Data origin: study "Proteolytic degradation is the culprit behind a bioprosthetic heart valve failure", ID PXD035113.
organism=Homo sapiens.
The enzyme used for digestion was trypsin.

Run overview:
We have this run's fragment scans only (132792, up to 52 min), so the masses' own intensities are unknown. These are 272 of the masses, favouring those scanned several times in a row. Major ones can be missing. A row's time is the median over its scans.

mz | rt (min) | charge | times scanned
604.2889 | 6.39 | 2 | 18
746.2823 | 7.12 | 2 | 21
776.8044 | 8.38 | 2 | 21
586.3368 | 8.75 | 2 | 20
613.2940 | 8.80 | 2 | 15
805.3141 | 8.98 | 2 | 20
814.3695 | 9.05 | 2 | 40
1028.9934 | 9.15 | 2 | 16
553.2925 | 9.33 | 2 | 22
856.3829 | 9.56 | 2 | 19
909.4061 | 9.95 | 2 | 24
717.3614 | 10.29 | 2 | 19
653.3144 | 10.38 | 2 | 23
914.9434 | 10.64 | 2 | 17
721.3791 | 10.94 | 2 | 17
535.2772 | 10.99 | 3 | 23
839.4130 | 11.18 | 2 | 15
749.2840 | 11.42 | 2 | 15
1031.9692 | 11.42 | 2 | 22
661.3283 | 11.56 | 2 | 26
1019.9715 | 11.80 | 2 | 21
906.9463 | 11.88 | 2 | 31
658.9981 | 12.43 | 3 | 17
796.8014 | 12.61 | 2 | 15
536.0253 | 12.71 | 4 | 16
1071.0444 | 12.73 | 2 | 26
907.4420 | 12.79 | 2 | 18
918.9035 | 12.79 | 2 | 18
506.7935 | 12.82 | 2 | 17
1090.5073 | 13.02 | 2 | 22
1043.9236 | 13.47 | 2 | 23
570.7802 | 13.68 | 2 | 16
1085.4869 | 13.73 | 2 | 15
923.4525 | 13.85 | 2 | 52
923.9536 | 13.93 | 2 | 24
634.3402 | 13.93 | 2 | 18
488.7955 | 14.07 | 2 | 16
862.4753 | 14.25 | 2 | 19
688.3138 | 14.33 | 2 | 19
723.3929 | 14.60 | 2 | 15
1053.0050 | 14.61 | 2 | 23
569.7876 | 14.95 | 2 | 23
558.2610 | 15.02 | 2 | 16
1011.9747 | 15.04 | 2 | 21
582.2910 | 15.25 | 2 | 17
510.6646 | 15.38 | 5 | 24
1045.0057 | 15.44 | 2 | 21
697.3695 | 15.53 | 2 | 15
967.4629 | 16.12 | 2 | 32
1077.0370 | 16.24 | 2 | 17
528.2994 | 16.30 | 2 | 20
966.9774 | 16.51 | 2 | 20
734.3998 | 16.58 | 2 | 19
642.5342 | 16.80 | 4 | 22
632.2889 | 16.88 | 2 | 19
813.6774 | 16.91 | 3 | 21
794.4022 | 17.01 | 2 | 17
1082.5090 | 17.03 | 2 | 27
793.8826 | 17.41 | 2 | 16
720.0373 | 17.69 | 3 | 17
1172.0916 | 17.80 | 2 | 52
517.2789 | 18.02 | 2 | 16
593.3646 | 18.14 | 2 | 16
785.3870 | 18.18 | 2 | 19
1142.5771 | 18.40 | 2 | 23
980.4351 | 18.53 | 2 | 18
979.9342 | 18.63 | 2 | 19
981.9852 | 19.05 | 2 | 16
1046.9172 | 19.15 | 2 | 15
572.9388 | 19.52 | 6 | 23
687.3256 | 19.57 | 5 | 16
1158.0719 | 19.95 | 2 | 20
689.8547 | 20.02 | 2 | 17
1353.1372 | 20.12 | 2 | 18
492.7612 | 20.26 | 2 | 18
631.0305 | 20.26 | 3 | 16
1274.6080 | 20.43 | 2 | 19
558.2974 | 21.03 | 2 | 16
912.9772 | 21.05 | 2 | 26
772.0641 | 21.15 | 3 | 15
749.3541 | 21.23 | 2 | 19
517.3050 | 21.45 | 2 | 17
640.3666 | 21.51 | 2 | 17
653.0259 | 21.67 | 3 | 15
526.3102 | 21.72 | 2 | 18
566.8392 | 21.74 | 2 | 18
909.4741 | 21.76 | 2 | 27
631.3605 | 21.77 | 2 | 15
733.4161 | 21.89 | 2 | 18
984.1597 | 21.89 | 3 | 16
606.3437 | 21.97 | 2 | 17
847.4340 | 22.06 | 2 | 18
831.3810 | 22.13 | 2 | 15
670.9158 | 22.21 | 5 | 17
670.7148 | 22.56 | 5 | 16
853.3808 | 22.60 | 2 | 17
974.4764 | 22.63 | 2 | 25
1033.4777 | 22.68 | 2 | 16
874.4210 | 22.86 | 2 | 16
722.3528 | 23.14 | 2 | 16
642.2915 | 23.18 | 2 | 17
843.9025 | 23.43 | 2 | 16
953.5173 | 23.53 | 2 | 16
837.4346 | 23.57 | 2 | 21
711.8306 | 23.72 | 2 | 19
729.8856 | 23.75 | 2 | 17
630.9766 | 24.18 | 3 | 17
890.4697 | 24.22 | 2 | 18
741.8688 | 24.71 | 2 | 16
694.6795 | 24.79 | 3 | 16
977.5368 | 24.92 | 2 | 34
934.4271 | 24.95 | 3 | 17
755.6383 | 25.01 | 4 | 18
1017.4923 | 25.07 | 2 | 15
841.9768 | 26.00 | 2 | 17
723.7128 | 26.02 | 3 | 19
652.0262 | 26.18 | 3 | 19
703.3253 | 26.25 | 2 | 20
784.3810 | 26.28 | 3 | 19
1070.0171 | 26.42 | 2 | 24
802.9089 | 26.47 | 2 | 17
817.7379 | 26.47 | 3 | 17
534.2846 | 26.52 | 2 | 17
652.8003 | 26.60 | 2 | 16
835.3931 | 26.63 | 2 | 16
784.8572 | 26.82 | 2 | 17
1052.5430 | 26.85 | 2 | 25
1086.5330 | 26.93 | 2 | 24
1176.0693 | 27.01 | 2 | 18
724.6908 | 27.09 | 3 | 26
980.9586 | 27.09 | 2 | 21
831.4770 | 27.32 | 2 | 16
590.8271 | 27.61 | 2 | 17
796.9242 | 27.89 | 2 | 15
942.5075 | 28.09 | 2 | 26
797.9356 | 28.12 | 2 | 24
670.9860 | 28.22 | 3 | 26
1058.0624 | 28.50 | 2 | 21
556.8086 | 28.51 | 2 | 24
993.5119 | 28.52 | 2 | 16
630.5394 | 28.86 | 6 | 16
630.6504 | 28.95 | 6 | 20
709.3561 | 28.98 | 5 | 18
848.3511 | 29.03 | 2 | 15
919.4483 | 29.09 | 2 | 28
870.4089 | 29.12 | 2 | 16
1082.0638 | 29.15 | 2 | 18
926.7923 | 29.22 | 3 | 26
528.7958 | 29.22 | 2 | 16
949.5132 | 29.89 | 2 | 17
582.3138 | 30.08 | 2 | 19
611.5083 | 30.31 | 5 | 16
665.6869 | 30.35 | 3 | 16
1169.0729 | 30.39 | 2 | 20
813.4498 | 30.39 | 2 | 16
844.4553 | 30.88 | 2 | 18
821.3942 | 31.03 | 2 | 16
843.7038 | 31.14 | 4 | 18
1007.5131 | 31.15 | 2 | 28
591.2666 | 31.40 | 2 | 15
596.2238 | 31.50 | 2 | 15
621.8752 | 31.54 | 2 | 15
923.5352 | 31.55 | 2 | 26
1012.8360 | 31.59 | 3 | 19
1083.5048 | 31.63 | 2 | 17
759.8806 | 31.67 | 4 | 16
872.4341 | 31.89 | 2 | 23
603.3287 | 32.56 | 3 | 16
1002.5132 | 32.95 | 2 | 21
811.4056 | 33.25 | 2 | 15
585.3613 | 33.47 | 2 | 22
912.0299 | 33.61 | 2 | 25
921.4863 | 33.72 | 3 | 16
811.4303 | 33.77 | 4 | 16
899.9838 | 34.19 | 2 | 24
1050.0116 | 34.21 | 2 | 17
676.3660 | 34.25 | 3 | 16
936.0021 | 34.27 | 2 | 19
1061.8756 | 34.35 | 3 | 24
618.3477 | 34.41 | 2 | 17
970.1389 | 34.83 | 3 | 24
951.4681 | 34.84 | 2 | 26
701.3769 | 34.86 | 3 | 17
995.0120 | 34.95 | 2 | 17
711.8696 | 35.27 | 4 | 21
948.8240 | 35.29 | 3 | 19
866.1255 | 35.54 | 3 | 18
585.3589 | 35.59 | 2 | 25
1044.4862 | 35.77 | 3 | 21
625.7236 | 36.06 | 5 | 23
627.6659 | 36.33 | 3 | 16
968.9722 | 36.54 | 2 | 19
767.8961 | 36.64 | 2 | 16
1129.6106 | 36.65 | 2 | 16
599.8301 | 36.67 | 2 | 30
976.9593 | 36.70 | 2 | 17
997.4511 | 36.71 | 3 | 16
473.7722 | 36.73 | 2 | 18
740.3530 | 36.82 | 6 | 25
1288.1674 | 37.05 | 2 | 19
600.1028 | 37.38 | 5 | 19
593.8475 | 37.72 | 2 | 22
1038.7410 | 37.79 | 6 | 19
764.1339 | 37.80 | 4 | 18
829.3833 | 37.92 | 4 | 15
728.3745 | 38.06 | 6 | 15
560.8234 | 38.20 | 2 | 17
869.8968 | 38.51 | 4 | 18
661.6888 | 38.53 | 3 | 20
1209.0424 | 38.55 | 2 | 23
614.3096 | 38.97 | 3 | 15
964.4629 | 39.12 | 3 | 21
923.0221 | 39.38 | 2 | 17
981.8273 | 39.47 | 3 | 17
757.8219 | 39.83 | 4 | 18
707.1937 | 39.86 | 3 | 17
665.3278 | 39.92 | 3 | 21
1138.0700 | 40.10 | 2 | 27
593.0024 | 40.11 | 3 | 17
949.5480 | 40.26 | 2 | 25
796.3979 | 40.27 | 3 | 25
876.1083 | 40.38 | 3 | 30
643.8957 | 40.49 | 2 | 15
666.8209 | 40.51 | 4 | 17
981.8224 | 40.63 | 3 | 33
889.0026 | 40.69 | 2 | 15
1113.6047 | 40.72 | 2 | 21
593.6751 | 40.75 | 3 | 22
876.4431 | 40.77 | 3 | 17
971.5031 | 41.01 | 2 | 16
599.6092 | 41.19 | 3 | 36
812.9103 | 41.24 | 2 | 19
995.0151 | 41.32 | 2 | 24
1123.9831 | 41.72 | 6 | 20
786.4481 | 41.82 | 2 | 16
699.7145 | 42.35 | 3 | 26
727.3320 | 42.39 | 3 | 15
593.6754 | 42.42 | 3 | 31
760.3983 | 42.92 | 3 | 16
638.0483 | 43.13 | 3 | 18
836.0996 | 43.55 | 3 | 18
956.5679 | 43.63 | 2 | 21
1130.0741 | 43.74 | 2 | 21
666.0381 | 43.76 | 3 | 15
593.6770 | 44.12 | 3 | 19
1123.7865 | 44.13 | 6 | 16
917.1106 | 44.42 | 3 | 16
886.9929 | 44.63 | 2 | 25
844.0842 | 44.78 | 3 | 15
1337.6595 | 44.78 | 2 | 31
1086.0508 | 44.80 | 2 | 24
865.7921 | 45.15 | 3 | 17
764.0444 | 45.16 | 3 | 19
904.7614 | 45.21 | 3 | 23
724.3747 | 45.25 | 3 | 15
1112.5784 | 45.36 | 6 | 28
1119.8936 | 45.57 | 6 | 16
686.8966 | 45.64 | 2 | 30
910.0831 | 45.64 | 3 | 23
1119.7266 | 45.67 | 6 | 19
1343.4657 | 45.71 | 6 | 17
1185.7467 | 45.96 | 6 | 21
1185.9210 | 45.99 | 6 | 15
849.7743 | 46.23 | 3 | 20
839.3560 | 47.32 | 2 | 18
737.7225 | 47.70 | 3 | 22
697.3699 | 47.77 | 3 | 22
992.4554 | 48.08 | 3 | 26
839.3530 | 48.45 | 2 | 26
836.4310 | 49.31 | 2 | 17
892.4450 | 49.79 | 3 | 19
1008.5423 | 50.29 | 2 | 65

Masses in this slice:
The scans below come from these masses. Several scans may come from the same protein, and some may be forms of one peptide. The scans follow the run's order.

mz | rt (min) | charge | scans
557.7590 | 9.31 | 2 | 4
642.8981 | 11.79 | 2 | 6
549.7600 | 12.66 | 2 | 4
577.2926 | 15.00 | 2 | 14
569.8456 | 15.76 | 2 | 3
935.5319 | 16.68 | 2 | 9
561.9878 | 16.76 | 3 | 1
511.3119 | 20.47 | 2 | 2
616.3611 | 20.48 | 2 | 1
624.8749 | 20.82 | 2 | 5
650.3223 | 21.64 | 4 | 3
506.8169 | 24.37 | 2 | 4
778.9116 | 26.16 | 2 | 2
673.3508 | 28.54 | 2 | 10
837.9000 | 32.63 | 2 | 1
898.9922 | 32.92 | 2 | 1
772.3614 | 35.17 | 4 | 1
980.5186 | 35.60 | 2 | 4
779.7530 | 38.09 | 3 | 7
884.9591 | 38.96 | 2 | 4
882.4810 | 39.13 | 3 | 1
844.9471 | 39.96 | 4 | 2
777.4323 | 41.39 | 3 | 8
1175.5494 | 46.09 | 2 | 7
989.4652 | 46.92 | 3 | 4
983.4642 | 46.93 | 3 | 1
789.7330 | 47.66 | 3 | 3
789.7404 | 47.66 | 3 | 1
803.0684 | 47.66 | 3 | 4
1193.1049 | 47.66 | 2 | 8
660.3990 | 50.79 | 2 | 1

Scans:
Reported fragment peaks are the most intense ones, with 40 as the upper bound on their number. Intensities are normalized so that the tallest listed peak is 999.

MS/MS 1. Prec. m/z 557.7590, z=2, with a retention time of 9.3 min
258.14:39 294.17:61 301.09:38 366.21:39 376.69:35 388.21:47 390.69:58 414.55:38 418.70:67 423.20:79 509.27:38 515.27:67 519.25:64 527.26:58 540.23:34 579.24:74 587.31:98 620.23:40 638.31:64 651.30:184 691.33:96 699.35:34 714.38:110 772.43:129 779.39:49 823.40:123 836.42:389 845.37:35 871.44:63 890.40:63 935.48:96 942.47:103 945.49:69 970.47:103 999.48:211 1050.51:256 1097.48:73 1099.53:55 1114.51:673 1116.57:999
Possible identities: {"DYGKDLM(ox)EK": "99%"}
Interpreted peaks: 423.20 is y3; 651.30 is y5; 779.39 is y6; 836.42 is y7; 999.48 is y8; 579.24 is b5; 258.14 is y2-H2O; 519.25 is y4-NH3; 935.48 is y8-CH4SO; 1114.51 is precursor

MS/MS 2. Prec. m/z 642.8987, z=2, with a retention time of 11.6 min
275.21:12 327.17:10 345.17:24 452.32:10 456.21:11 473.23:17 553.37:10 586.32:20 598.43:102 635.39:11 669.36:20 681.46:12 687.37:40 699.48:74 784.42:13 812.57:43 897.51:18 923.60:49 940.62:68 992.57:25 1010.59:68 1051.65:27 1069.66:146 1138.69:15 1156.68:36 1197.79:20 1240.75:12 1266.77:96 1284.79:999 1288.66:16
Possible identities: {"SKEQLTPLIKK": "99%"}
Interpreted peaks: 275.21 is y2; 598.43 is y5; 699.48 is y6; 812.57 is y7; 940.62 is y8; 1069.66 is y9; 345.17 is b3; 473.23 is b4; 586.32 is b5; 687.37 is b6; 784.42 is b7; 897.51 is b8; 1010.59 is b9; 1138.69 is b10; 681.46 is y6-H2O; 923.60 is y8-NH3; 1051.65 is y9-H2O; 327.17 is b3-H2O; 456.21 is b4-NH3; 669.36 is b6-H2O; 992.57 is b9-H2O; 1284.79 is precursor; 452.32 is PLIK internal

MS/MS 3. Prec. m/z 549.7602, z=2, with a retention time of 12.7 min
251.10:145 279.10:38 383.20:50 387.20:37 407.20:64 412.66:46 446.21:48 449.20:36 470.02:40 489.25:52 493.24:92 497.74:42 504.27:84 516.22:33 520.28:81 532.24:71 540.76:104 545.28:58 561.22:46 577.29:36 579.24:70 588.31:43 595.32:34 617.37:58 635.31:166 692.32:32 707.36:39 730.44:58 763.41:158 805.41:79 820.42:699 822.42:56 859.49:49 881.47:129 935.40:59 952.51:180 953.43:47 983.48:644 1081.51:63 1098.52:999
Relative to scan 1, the neutral mass is about 16.00 Da lighter. Shared peaks include that scan's b5. Shifted by that mass: that scan's y3 to 407.20, y5 to 635.31, y6 to 763.41, y7 to 820.42, y8 to 983.48.
Possible identities: {"DYGKDLMEK": "99%"}
Interpreted peaks: 407.20 is y3; 520.28 is y4; 635.31 is y5; 763.41 is y6; 820.42 is y7; 983.48 is y8; 279.10 is b2; 579.24 is b5; 692.32 is b6; 561.22 is b5-H2O; 251.10 is a2; 540.76 is precursor-H2O(2+)

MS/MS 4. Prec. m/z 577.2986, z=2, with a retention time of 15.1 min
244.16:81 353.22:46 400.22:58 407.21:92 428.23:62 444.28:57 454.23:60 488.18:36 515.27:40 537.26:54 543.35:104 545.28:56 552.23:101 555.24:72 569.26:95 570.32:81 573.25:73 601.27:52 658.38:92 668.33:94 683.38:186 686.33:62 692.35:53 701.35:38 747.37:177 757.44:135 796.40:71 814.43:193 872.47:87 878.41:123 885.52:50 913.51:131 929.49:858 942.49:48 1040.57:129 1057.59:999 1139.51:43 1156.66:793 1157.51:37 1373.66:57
Possible identities: {"KFMERMSPK": "90%"}
Interpreted peaks: 244.16 is y2; 878.41 is y7; 407.21 is b3; 692.35 is b5

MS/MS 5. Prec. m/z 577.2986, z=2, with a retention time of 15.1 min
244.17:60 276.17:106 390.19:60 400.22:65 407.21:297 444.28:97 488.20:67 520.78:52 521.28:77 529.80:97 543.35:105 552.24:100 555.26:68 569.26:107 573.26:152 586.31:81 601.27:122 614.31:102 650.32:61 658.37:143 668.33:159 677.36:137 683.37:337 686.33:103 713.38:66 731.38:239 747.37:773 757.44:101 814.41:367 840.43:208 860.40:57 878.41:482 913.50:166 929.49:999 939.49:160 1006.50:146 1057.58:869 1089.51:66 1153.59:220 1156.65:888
Possible identities: {"KFMERMSPK": "80%"}
Interpreted peaks: 244.17 is y2; 276.17 is b2; 407.21 is b3; 1153.59 is precursor

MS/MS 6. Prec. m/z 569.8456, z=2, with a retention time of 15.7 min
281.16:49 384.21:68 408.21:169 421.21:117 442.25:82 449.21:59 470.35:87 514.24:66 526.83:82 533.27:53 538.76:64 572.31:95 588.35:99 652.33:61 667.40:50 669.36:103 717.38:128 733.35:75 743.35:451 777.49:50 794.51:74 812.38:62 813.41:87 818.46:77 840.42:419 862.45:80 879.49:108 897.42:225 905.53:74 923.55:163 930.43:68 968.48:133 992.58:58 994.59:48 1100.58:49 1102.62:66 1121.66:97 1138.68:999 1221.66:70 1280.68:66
Possible identities: {"SKEQLT(-h2o)PLIK": "35%"}
Interpreted peaks: 794.51 is y7; 923.55 is y8; 669.36 is b6; 879.49 is b8; 992.58 is b9; 652.33 is b6-NH3; 1138.68 is precursor

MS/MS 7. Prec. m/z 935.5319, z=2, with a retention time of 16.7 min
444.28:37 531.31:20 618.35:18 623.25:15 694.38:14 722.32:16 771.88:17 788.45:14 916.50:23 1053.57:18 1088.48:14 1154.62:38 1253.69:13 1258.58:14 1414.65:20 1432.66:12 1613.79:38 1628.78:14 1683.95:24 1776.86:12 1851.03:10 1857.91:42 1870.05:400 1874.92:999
Possible identities: {"VSPHSGVVALTKPVPEPR": "60%"}
Interpreted peaks: 694.38 is y6; 1683.95 is y16; 1870.05 is precursor

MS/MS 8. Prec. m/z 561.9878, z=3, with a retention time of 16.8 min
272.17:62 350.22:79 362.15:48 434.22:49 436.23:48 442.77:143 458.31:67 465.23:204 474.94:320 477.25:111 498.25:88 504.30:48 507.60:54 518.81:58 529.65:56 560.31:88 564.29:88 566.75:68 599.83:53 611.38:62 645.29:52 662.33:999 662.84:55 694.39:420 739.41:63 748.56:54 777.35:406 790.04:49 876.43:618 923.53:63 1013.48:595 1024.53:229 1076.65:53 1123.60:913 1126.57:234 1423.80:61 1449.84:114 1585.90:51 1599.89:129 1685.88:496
Possible identities: {"PHSGVVALTKPVPEPR": "65%"}
Interpreted peaks: 272.17 is y2; 694.39 is y6; 923.53 is y8; 518.81 is y9(2+); 1449.84 is y14

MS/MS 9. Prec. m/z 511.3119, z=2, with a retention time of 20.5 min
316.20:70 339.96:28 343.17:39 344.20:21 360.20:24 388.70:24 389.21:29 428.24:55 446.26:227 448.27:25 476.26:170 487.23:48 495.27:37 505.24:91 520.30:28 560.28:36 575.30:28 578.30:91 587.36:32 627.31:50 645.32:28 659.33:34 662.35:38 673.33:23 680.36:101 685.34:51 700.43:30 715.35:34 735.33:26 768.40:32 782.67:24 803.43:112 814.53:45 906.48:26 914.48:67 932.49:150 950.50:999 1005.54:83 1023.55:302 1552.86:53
Possible identities: {"HALILVNNK": "60%"}
Interpreted peaks: 587.36 is y5; 700.43 is y6

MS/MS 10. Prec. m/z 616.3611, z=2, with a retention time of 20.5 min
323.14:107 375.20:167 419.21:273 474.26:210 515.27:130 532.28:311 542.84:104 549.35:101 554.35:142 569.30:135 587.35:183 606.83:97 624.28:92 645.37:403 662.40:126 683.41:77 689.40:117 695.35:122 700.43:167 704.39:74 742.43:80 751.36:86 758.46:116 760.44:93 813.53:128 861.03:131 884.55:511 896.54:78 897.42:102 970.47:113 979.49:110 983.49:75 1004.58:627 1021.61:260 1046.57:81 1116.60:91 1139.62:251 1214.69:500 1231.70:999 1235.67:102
Possible identities: {"N(-nh3)LHALILVNNK": "70%"}
Interpreted peaks: 375.20 is y3; 474.26 is y4; 587.35 is y5; 700.43 is y6; 813.53 is y7; 884.55 is y8; 1021.61 is y9; 419.21 is b4; 532.28 is b5; 645.37 is b6; 758.46 is b7; 683.41 is y6-NH3; 1004.58 is y9-NH3; 515.27 is b5-NH3

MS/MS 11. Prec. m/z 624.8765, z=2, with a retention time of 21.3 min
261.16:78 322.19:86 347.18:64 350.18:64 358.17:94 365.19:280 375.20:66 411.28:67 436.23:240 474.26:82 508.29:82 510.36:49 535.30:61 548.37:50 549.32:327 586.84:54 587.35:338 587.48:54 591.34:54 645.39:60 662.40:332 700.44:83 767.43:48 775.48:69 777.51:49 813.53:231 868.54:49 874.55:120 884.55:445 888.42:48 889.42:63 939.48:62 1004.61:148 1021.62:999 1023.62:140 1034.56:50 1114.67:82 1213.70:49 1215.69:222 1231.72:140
Possible identities: {"NLHALILVNNK": "99%"}
Interpreted peaks: 261.16 is y2; 375.20 is y3; 474.26 is y4; 587.35 is y5; 700.44 is y6; 813.53 is y7; 884.55 is y8; 1021.62 is y9; 365.19 is b3; 436.23 is b4; 549.32 is b5; 662.40 is b6; 775.48 is b7; 874.55 is b8; 358.17 is y3-NH3; 347.18 is b3-H2O; 322.19 is LHA internal

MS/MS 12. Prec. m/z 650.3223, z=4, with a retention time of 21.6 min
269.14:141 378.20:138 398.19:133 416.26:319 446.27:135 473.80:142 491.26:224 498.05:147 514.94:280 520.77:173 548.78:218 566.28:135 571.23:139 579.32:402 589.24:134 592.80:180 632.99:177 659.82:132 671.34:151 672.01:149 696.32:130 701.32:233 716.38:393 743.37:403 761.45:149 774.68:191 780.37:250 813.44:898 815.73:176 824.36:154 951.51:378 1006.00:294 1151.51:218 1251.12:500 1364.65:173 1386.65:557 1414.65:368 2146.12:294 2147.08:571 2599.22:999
Possible identities: {"VYMGHGGKPWVSDFSHPHYLAGR": "90%"}
Interpreted peaks: 416.26 is y4; 579.32 is y5; 716.38 is y6; 813.44 is y7; 592.80 is y10(2+); 1386.65 is y12; 743.37 is y13(2+); 632.99 is y16(3+); 1006.00 is y18(2+); 1414.65 is b13

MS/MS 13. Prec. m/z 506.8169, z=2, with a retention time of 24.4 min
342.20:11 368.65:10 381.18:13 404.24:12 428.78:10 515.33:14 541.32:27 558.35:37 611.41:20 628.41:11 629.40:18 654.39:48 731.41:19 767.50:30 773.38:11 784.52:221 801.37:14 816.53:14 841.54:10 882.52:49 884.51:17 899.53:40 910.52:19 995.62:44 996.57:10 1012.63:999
Possible identities: {"IDLLNIRR": "99%"}
Interpreted peaks: 558.35 is y4; 784.52 is y6; 899.53 is y7; 342.20 is b3; 541.32 is y4-NH3; 654.39 is y5-NH3; 767.50 is y6-NH3; 882.52 is y7-NH3; 1012.63 is precursor

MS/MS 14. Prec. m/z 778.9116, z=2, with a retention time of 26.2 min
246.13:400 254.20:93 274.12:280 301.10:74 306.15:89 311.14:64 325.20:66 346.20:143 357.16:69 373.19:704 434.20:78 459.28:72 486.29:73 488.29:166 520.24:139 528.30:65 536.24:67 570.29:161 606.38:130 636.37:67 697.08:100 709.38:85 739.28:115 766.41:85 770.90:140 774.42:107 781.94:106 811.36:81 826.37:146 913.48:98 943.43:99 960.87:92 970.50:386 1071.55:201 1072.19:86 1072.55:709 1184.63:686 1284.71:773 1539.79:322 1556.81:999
Possible identities: {"C(cam)LVLTGFGGYDKVK": "99%"}
Interpreted peaks: 709.38 is y6; 766.41 is y7; 913.48 is y8; 970.50 is y9; 1071.55 is y10; 1184.63 is y11; 274.12 is b2; 373.19 is b3; 246.13 is a2; 1556.81 is precursor; 306.15 is TGF internal

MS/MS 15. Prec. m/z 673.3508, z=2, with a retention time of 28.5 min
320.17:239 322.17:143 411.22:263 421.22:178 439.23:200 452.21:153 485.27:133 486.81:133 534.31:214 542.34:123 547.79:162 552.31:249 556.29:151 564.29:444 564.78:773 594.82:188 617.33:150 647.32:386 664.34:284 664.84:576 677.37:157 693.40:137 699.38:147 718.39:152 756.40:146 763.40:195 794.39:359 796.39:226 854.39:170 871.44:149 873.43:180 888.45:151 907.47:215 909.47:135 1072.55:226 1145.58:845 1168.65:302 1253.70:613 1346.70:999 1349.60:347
Possible identities: {"EC(cam)KKTFTLYR": "50%", "DVERFFKGYGK": "5%"}
Different peptides fit this precursor.
Interpreted peaks (best match): 552.31 is y4; 699.38 is y5; 647.32 is b5; 794.39 is b6; 320.17 is y2-H2O; 534.31 is y4-H2O; 664.34 is precursor-H2O(2+); 664.84 is precursor-NH3(2+)

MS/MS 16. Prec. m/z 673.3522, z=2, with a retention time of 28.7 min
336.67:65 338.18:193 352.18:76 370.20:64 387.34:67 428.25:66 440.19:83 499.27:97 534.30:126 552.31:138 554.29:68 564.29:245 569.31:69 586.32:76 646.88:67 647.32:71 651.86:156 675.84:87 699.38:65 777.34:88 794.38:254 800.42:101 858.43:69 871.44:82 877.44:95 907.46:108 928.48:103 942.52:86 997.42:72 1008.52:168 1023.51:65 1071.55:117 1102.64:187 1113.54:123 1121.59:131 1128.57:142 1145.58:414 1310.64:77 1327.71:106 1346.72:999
Possible identities: {"EC(cam)KKTFTLYR": "90%"}
Interpreted peaks: 338.18 is y2; 552.31 is y4; 699.38 is y5; 800.42 is y6; 647.32 is b5; 794.38 is b6; 1008.52 is b8; 534.30 is y4-H2O

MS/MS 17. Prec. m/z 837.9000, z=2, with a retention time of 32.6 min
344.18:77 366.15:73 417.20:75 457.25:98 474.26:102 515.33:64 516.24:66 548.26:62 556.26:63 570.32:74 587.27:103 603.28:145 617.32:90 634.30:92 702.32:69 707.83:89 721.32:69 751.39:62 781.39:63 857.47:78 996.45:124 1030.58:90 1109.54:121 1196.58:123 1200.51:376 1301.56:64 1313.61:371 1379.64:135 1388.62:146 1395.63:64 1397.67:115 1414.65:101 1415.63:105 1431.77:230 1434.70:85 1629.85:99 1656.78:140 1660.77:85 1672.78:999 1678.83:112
Possible identities: {"YMALSLQSFC(cam)PTTR": "90%"}
Interpreted peaks: 474.26 is y4; 634.30 is y5; 996.45 is y8; 1109.54 is y9; 1196.58 is y10; 366.15 is b3; 548.26 is b5-H2O

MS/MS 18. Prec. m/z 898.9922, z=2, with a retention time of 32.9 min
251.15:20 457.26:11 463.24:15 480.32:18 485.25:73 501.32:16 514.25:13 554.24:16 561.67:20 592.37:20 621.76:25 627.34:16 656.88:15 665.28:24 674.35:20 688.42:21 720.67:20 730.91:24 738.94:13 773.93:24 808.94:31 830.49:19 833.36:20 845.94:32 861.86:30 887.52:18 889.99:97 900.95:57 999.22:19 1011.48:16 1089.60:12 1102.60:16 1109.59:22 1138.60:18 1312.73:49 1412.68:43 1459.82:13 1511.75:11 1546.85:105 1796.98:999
Possible identities: {"HLSFPTNIQAPAVVFR": "80%"}
Interpreted peaks: 688.42 is y6; 887.52 is y8; 656.88 is y12(2+); 1459.82 is y13; 1546.85 is y14; 773.93 is y14(2+); 251.15 is b2; 485.25 is b4; 1109.59 is b10; 889.99 is precursor-H2O(2+)

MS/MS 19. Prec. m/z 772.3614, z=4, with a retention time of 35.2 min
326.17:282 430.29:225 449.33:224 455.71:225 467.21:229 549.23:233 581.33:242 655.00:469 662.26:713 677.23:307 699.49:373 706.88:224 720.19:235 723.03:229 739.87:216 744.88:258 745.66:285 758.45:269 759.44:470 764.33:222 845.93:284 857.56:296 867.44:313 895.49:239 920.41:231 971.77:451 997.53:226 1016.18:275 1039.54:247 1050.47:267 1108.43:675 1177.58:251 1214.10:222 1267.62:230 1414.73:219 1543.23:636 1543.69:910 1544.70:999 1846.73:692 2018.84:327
Possible identities: {"HDDFFPYADGPHQFWTGYFSSRPALK": "60%"}
Interpreted peaks: 758.45 is y7; 706.88 is y12(2+); 662.26 is b5; 1108.43 is b9; 764.33 is b13(2+); 2018.84 is b17

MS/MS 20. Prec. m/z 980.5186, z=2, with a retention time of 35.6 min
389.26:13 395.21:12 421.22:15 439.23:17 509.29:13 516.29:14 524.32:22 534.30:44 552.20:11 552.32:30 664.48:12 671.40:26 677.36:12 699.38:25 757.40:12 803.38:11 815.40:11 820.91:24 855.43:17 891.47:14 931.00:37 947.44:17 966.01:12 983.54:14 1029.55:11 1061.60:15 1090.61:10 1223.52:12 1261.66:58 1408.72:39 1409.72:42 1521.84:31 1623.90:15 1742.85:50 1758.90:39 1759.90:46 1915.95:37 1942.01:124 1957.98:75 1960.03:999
Possible identities: {"SLHTLFGDE(me)LC(cam)KVASLR": "15%", "SLHTLFGDELC(cam)K(me)VASLR": "10%", "SLHTLFGD(me)ELC(cam)KVASLR": "10%", "SLHTLFGDELC(cam)KVASLR(me)": "5%"}
Localization is not certain.
Interpreted peaks (best match): 1261.66 is y11; 1408.72 is y12; 1521.84 is y13; 1759.90 is y15; 439.23 is b4; 552.32 is b5; 699.38 is b6; 421.22 is b4-H2O; 534.30 is b5-H2O; 524.32 is a5; 1960.03 is precursor; 1409.72 is y12+i

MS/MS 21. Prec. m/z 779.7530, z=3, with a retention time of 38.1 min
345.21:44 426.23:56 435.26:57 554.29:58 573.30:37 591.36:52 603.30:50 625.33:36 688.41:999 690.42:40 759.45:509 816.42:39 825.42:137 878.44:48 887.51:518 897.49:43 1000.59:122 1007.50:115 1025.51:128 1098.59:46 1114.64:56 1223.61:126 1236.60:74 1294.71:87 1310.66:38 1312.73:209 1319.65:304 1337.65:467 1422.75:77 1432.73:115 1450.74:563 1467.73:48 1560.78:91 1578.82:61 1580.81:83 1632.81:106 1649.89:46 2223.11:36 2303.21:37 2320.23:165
Possible identities: {"ITYYHLSFPTNIQAPAVVFR": "90%"}
Interpreted peaks: 591.36 is y5; 688.41 is y6; 759.45 is y7; 887.51 is y8; 1000.59 is y9; 1114.64 is y10; 1312.73 is y12; 878.44 is b7; 1025.51 is b8; 1223.61 is b10; 1337.65 is b11; 1450.74 is b12; 1578.82 is b13; 825.42 is b14(2+); 1294.71 is y12-H2O; 1007.50 is b8-H2O; 603.30 is b10-H2O(2+); 1319.65 is b11-H2O; 1432.73 is b12-H2O; 1560.78 is b13-H2O; 1632.81 is b14-NH3; 816.42 is b14-H2O(2+); 1422.75 is a12; 426.23 is PTNI internal; 554.29 is PTNIQ internal; 625.33 is PTNIQA internal

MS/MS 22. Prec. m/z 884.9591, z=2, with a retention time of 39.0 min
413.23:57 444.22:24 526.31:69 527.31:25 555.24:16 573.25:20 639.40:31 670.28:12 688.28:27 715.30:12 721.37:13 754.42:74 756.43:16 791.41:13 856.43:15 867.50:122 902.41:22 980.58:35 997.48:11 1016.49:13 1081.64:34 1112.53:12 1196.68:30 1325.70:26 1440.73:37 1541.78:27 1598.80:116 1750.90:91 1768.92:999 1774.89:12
Possible identities: {"GLGTDEDTIIDIITHR": "99%"}
Interpreted peaks: 413.23 is y3; 526.31 is y4; 639.40 is y5; 754.42 is y6; 867.50 is y7; 980.58 is y8; 1081.64 is y9; 1196.68 is y10; 1325.70 is y11; 1440.73 is y12; 1541.78 is y13; 1598.80 is y14; 573.25 is b6; 688.28 is b7; 902.41 is b9; 555.24 is b6-H2O; 997.48 is b10-H2O; 1768.92 is precursor

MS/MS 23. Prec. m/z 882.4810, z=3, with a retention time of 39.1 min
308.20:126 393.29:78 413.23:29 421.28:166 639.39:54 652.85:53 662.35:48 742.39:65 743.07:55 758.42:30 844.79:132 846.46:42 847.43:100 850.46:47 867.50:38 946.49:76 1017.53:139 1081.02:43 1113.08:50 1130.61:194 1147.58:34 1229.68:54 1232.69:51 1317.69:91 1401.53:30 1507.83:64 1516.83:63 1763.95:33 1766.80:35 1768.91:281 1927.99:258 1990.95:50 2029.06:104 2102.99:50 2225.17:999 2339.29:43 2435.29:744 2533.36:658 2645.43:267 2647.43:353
Possible identities: {"LPPLPVTPGMEGAGVVIAVGEGVSDRK": "90%"}
Interpreted peaks: 847.43 is y8; 946.49 is y9; 1017.53 is y10; 1130.61 is y11; 1229.68 is y12; 1927.99 is y20; 2225.17 is y23; 1113.08 is y23(2+); 2435.29 is y25; 308.20 is b3; 421.28 is b4; 1317.69 is b14; 393.29 is a4; 2645.43 is precursor

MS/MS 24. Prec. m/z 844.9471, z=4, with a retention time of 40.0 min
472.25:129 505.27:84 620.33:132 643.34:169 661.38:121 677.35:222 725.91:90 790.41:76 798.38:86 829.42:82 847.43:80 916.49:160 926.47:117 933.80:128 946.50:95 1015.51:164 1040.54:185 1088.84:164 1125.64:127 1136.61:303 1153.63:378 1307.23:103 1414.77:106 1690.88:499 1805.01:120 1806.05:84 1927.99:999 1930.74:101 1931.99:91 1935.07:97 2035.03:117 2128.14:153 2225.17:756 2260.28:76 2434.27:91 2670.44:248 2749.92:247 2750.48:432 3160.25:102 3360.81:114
Possible identities: {"(pyro)-QGLYDRLPPLPVTPGM(ox)EGAGVVIAVGEGVSDRK": "90%"}
Interpreted peaks: 505.27 is y4; 661.38 is y6; 790.41 is y7; 847.43 is y8; 946.50 is y9; 829.42 is b7; 926.47 is b8; 1136.61 is b10; 643.34 is y6-H2O; 2434.27 is y25-NH3; 1927.99 is b19-CH4SO

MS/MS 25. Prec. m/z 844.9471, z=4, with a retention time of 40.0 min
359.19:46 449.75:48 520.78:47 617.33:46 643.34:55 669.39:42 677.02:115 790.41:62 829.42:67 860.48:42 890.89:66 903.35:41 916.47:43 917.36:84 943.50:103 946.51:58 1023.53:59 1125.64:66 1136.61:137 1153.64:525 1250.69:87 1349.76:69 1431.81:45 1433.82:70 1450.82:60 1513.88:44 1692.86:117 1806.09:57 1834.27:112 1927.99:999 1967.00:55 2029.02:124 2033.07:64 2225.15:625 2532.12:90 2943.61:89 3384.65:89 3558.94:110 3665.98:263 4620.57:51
The same precursor as scan 24 and at about the same time. The peaks in common include that scan's b7, b10, y7 and y9.
Possible identities: {"(pyro)-QGLYDRLPPLPVTPGM(ox)EGAGVVIAVGEGVSDRK": "60%"}
Interpreted peaks: 790.41 is y7; 946.51 is y9; 829.42 is b7; 1023.53 is b9; 1136.61 is b10; 617.33 is b11(2+); 1927.99 is b19-CH4SO

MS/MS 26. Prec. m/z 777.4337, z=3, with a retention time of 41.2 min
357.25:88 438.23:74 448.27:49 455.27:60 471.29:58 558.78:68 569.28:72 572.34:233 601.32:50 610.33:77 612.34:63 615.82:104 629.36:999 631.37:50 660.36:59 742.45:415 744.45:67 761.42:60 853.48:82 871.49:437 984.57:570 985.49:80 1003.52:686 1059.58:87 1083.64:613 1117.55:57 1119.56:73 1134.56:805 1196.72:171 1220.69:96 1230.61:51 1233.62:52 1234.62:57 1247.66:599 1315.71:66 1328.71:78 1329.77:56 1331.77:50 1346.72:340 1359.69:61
Possible identities: {"KVTFN(deam)GLNQMIVIELGTNPLK": "95%"}
Interpreted peaks: 357.25 is y3; 471.29 is y4; 572.34 is y5; 629.36 is y6; 742.45 is y7; 871.49 is y8; 984.57 is y9; 1083.64 is y10; 1196.72 is y11; 761.42 is b7; 438.23 is b8(2+); 1003.52 is b9; 1134.56 is b10; 1247.66 is b11; 1346.72 is b12; 612.34 is y6-NH3; 853.48 is y8-H2O; 1117.55 is b10-NH3; 558.78 is b10-H2O(2+); 1230.61 is b11-NH3; 615.82 is b11-NH3(2+); 1328.71 is b12-H2O

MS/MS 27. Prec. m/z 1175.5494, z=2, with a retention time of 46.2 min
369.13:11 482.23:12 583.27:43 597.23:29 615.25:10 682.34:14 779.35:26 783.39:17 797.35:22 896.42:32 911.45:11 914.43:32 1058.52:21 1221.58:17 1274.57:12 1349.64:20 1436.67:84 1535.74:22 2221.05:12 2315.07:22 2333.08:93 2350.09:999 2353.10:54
Possible identities: {"EPC(cam)VESLVSQYFQTVTDYGK": "99%"}
Interpreted peaks: 482.23 is y4; 583.27 is y5; 682.34 is y6; 783.39 is y7; 911.45 is y8; 1058.52 is y9; 1221.58 is y10; 1349.64 is y11; 1436.67 is y12; 1535.74 is y13; 2221.05 is y19; 615.25 is b5; 914.43 is b8; 597.23 is b5-H2O; 797.35 is b7-H2O; 896.42 is b8-H2O; 1274.57 is b11-H2O; 2350.09 is precursor

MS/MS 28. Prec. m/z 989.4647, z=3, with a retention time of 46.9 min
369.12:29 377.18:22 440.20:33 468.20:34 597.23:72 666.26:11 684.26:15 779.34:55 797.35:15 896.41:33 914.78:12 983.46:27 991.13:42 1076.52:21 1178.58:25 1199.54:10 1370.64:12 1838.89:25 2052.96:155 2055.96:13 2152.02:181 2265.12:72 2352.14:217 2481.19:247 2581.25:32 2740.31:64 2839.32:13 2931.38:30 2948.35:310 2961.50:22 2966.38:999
Possible identities: {"EPC(cam)VESLVSQYFQTVTDYGKDLMEK": "90%"}
Interpreted peaks: 983.46 is y16(2+); 2052.96 is y17; 2152.02 is y18; 1076.52 is y18(2+); 2265.12 is y19; 2352.14 is y20; 2481.19 is y21; 2740.31 is y23; 1370.64 is y23(2+); 369.12 is b3-H2O; 468.20 is b4-H2O; 597.23 is b5-H2O; 684.26 is b6-H2O; 797.35 is b7-H2O; 896.41 is b8-H2O; 2966.38 is precursor; 377.18 is FQT internal

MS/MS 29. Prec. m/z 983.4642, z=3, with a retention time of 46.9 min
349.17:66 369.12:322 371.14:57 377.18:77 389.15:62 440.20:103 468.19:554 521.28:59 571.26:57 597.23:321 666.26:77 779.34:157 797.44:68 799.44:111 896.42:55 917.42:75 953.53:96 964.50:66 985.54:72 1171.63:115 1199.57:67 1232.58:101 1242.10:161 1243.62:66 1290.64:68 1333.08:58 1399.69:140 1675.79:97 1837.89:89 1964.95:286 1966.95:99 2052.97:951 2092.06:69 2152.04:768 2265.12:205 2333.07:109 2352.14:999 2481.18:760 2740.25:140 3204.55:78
Possible identities: {"(pyro)-EPC(cam)VESLVSQYFQTVTDYGKDLMEK": "40%"}
Interpreted peaks: 1199.57 is y10; 1399.69 is y12; 1837.89 is y15; 2052.97 is y17; 2152.04 is y18; 2265.12 is y19; 2352.14 is y20; 2481.18 is y21; 1290.64 is y22(2+); 2740.25 is y23; 369.12 is b3; 468.19 is b4; 597.23 is b5; 896.42 is b8; 1232.58 is y21-NH3(2+); 666.26 is b6-H2O; 779.34 is b7-H2O; 440.20 is a4; 371.14 is C(cam)VE-H2O internal; 377.18 is FQT internal; 389.15 is C(cam)VE internal

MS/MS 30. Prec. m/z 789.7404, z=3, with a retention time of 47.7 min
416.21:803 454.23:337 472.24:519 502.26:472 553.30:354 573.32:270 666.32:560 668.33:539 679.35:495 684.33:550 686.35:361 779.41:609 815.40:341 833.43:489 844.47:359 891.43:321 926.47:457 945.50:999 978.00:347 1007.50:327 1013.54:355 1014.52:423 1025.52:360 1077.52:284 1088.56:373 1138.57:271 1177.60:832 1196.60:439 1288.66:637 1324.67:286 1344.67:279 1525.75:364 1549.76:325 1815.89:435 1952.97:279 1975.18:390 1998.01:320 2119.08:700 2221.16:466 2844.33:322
Possible identities: {"AGTELVNFLSYFVELGT(-h2o)QPATQ": "35%"}
Interpreted peaks: 416.21 is y4; 684.33 is y7; 926.47 is y9; 1025.52 is y10; 472.24 is b5; 945.50 is b9; 2221.16 is b21; 666.32 is y7-H2O; 779.41 is y8-H2O; 1007.50 is y10-H2O; 454.23 is b5-H2O; 553.30 is b6-H2O; 668.33 is b7-NH3; 815.40 is b8-NH3; 1014.52 is b10-H2O; 1177.60 is b11-H2O; 1324.67 is b12-H2O

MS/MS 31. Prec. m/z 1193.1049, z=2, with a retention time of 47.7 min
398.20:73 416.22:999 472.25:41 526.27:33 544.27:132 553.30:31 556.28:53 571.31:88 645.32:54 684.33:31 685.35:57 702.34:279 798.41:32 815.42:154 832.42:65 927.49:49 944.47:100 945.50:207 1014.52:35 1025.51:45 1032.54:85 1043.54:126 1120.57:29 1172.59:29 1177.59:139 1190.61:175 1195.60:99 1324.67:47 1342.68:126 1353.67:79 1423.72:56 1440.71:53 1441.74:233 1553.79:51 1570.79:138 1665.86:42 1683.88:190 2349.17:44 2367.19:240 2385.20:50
Possible identities: {"AGTELVNFLSYFVELGTQPATQ": "99%"}
Interpreted peaks: 416.22 is y4; 544.27 is y5; 645.32 is y6; 702.34 is y7; 815.42 is y8; 944.47 is y9; 1043.54 is y10; 1190.61 is y11; 1353.67 is y12; 1440.71 is y13; 1553.79 is y14; 472.25 is b5; 571.31 is b6; 685.35 is b7; 832.42 is b8; 945.50 is b9; 1032.54 is b10; 1195.60 is b11; 1342.68 is b12; 1441.74 is b13; 1570.79 is b14; 1683.88 is b15; 398.20 is y4-H2O; 526.27 is y5-H2O; 684.33 is y7-H2O; 798.41 is y8-NH3; 1172.59 is y11-H2O; 553.30 is b6-H2O; 927.49 is b9-H2O; 1014.52 is b10-H2O; 1177.59 is b11-H2O; 1324.67 is b12-H2O; 1423.72 is b13-H2O; 1665.86 is b15-H2O; 2385.20 is precursor

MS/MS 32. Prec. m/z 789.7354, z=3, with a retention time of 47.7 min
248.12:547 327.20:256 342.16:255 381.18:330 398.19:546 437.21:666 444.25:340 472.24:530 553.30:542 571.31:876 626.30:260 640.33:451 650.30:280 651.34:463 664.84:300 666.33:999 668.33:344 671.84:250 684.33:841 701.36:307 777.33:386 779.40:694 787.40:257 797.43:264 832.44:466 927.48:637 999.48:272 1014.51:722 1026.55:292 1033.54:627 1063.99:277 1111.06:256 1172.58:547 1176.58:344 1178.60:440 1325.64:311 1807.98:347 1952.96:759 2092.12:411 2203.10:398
Possible identities: unknown

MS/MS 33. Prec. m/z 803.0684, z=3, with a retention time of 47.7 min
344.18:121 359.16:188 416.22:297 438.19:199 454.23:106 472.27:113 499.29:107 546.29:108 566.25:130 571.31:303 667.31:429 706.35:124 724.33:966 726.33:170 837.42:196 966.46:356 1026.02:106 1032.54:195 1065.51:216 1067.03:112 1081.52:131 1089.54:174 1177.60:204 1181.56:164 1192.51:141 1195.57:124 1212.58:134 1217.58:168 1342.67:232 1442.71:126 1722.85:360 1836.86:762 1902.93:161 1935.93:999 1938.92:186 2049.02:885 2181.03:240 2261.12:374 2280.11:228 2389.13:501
Possible identities: unidentified

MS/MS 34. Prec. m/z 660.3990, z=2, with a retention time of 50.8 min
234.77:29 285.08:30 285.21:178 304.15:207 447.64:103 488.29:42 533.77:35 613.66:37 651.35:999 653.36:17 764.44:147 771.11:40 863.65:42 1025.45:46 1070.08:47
Possible identities: {"MLVLVLGDLHIP": "40%"}
Interpreted peaks: 651.35 is y6; 764.44 is y7

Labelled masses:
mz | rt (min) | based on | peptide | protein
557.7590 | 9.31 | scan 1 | DYGKDLM(ox)EK | APOA2
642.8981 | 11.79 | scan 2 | SKEQLTPLIKK | APOA2
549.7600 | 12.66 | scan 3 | DYGKDLMEK | APOA2
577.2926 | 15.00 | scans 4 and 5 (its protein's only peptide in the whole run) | KFMERMSPK | CCDC160 (rests on one peptide)
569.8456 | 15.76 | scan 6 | SKEQLT(-h2o)PLIK (only a guess) | APOA2, if the peptide is right
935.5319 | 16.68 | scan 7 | VSPHSGVVALTKPVPEPR (uncertain) | FBLN1, if the peptide is right
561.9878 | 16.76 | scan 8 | PHSGVVALTKPVPEPR (uncertain) | FBLN1, if the peptide is right
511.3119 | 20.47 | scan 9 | HALILVNNK (uncertain) | DCN, if the peptide is right
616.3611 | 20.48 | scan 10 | N(-nh3)LHALILVNNK (uncertain) | DCN, if the peptide is right
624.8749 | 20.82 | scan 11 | NLHALILVNNK | DCN
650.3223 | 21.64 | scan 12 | VYMGHGGKPWVSDFSHPHYLAGR | CNDP2
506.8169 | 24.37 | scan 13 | IDLLNIRR | ANXA6
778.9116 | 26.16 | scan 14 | C(cam)LVLTGFGGYDKVK | VAT1
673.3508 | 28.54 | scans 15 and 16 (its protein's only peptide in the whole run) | EC(cam)KKTFTLYR | ZNF573 (rests on one peptide)
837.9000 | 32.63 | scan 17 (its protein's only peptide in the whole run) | YMALSLQSFC(cam)PTTR | AMPD2 (rests on one peptide)
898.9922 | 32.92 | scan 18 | HLSFPTNIQAPAVVFR (uncertain) | FBLN1, if the peptide is right
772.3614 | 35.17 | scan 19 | HDDFFPYADGPHQFWTGYFSSRPALK (uncertain) | MAN2B1, if the peptide is right
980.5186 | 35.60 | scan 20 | SLHTLFGDE(me)LC(cam)KVASLR (only a guess) | ALB of Bos taurus, a contaminant, if the peptide is right
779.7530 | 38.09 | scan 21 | ITYYHLSFPTNIQAPAVVFR | FBLN1
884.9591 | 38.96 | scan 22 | GLGTDEDTIIDIITHR | ANXA6
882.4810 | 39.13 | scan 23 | LPPLPVTPGMEGAGVVIAVGEGVSDRK | VAT1
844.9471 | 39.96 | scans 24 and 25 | (pyro)-QGLYDRLPPLPVTPGM(ox)EGAGVVIAVGEGVSDRK | VAT1
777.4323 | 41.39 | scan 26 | KVTFN(deam)GLNQMIVIELGTNPLK | DCN
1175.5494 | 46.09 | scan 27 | EPC(cam)VESLVSQYFQTVTDYGK | APOA2
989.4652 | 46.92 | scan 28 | EPC(cam)VESLVSQYFQTVTDYGKDLMEK | APOA2
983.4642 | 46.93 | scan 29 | (pyro)-EPC(cam)VESLVSQYFQTVTDYGKDLMEK (only a guess) | APOA2, if the peptide is right
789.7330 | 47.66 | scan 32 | unknown | -
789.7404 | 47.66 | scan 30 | AGTELVNFLSYFVELGT(-h2o)QPATQ (only a guess) | APOA2, if the peptide is right
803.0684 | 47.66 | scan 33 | unknown | -
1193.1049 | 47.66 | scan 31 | AGTELVNFLSYFVELGTQPATQ | APOA2
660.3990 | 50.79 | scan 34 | MLVLVLGDLHIP (only a guess) | VPS29, if the peptide is right

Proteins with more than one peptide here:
- Scans 1, 2, 3, 27, 28 and 31: 5 peptides of Apolipoprotein A-II (APOA2, P02652). These scans cover residues 27-51 and 68-100 of its 100 residues. Scans 6, 29 and 30 may belong here too.
- Scans 11 and 26: 2 peptides of Decorin (DCN, P07585). These scans cover residues 106-116 and 167-187 of its 359 residues. Scans 9 and 10 may belong here too.
- Scans 13 and 22: 2 peptides of Annexin A6 (ANXA6, P08133). These scans cover residues 378-393 and 632-639 of its 673 residues.
- Scans 14, 23 and 24: 3 peptides of Synaptic vesicle membrane protein VAT-1 homolog (VAT1, Q99536). These scans cover residues 50-63 and 97-129 of its 393 residues. Scan 25 may belong here too.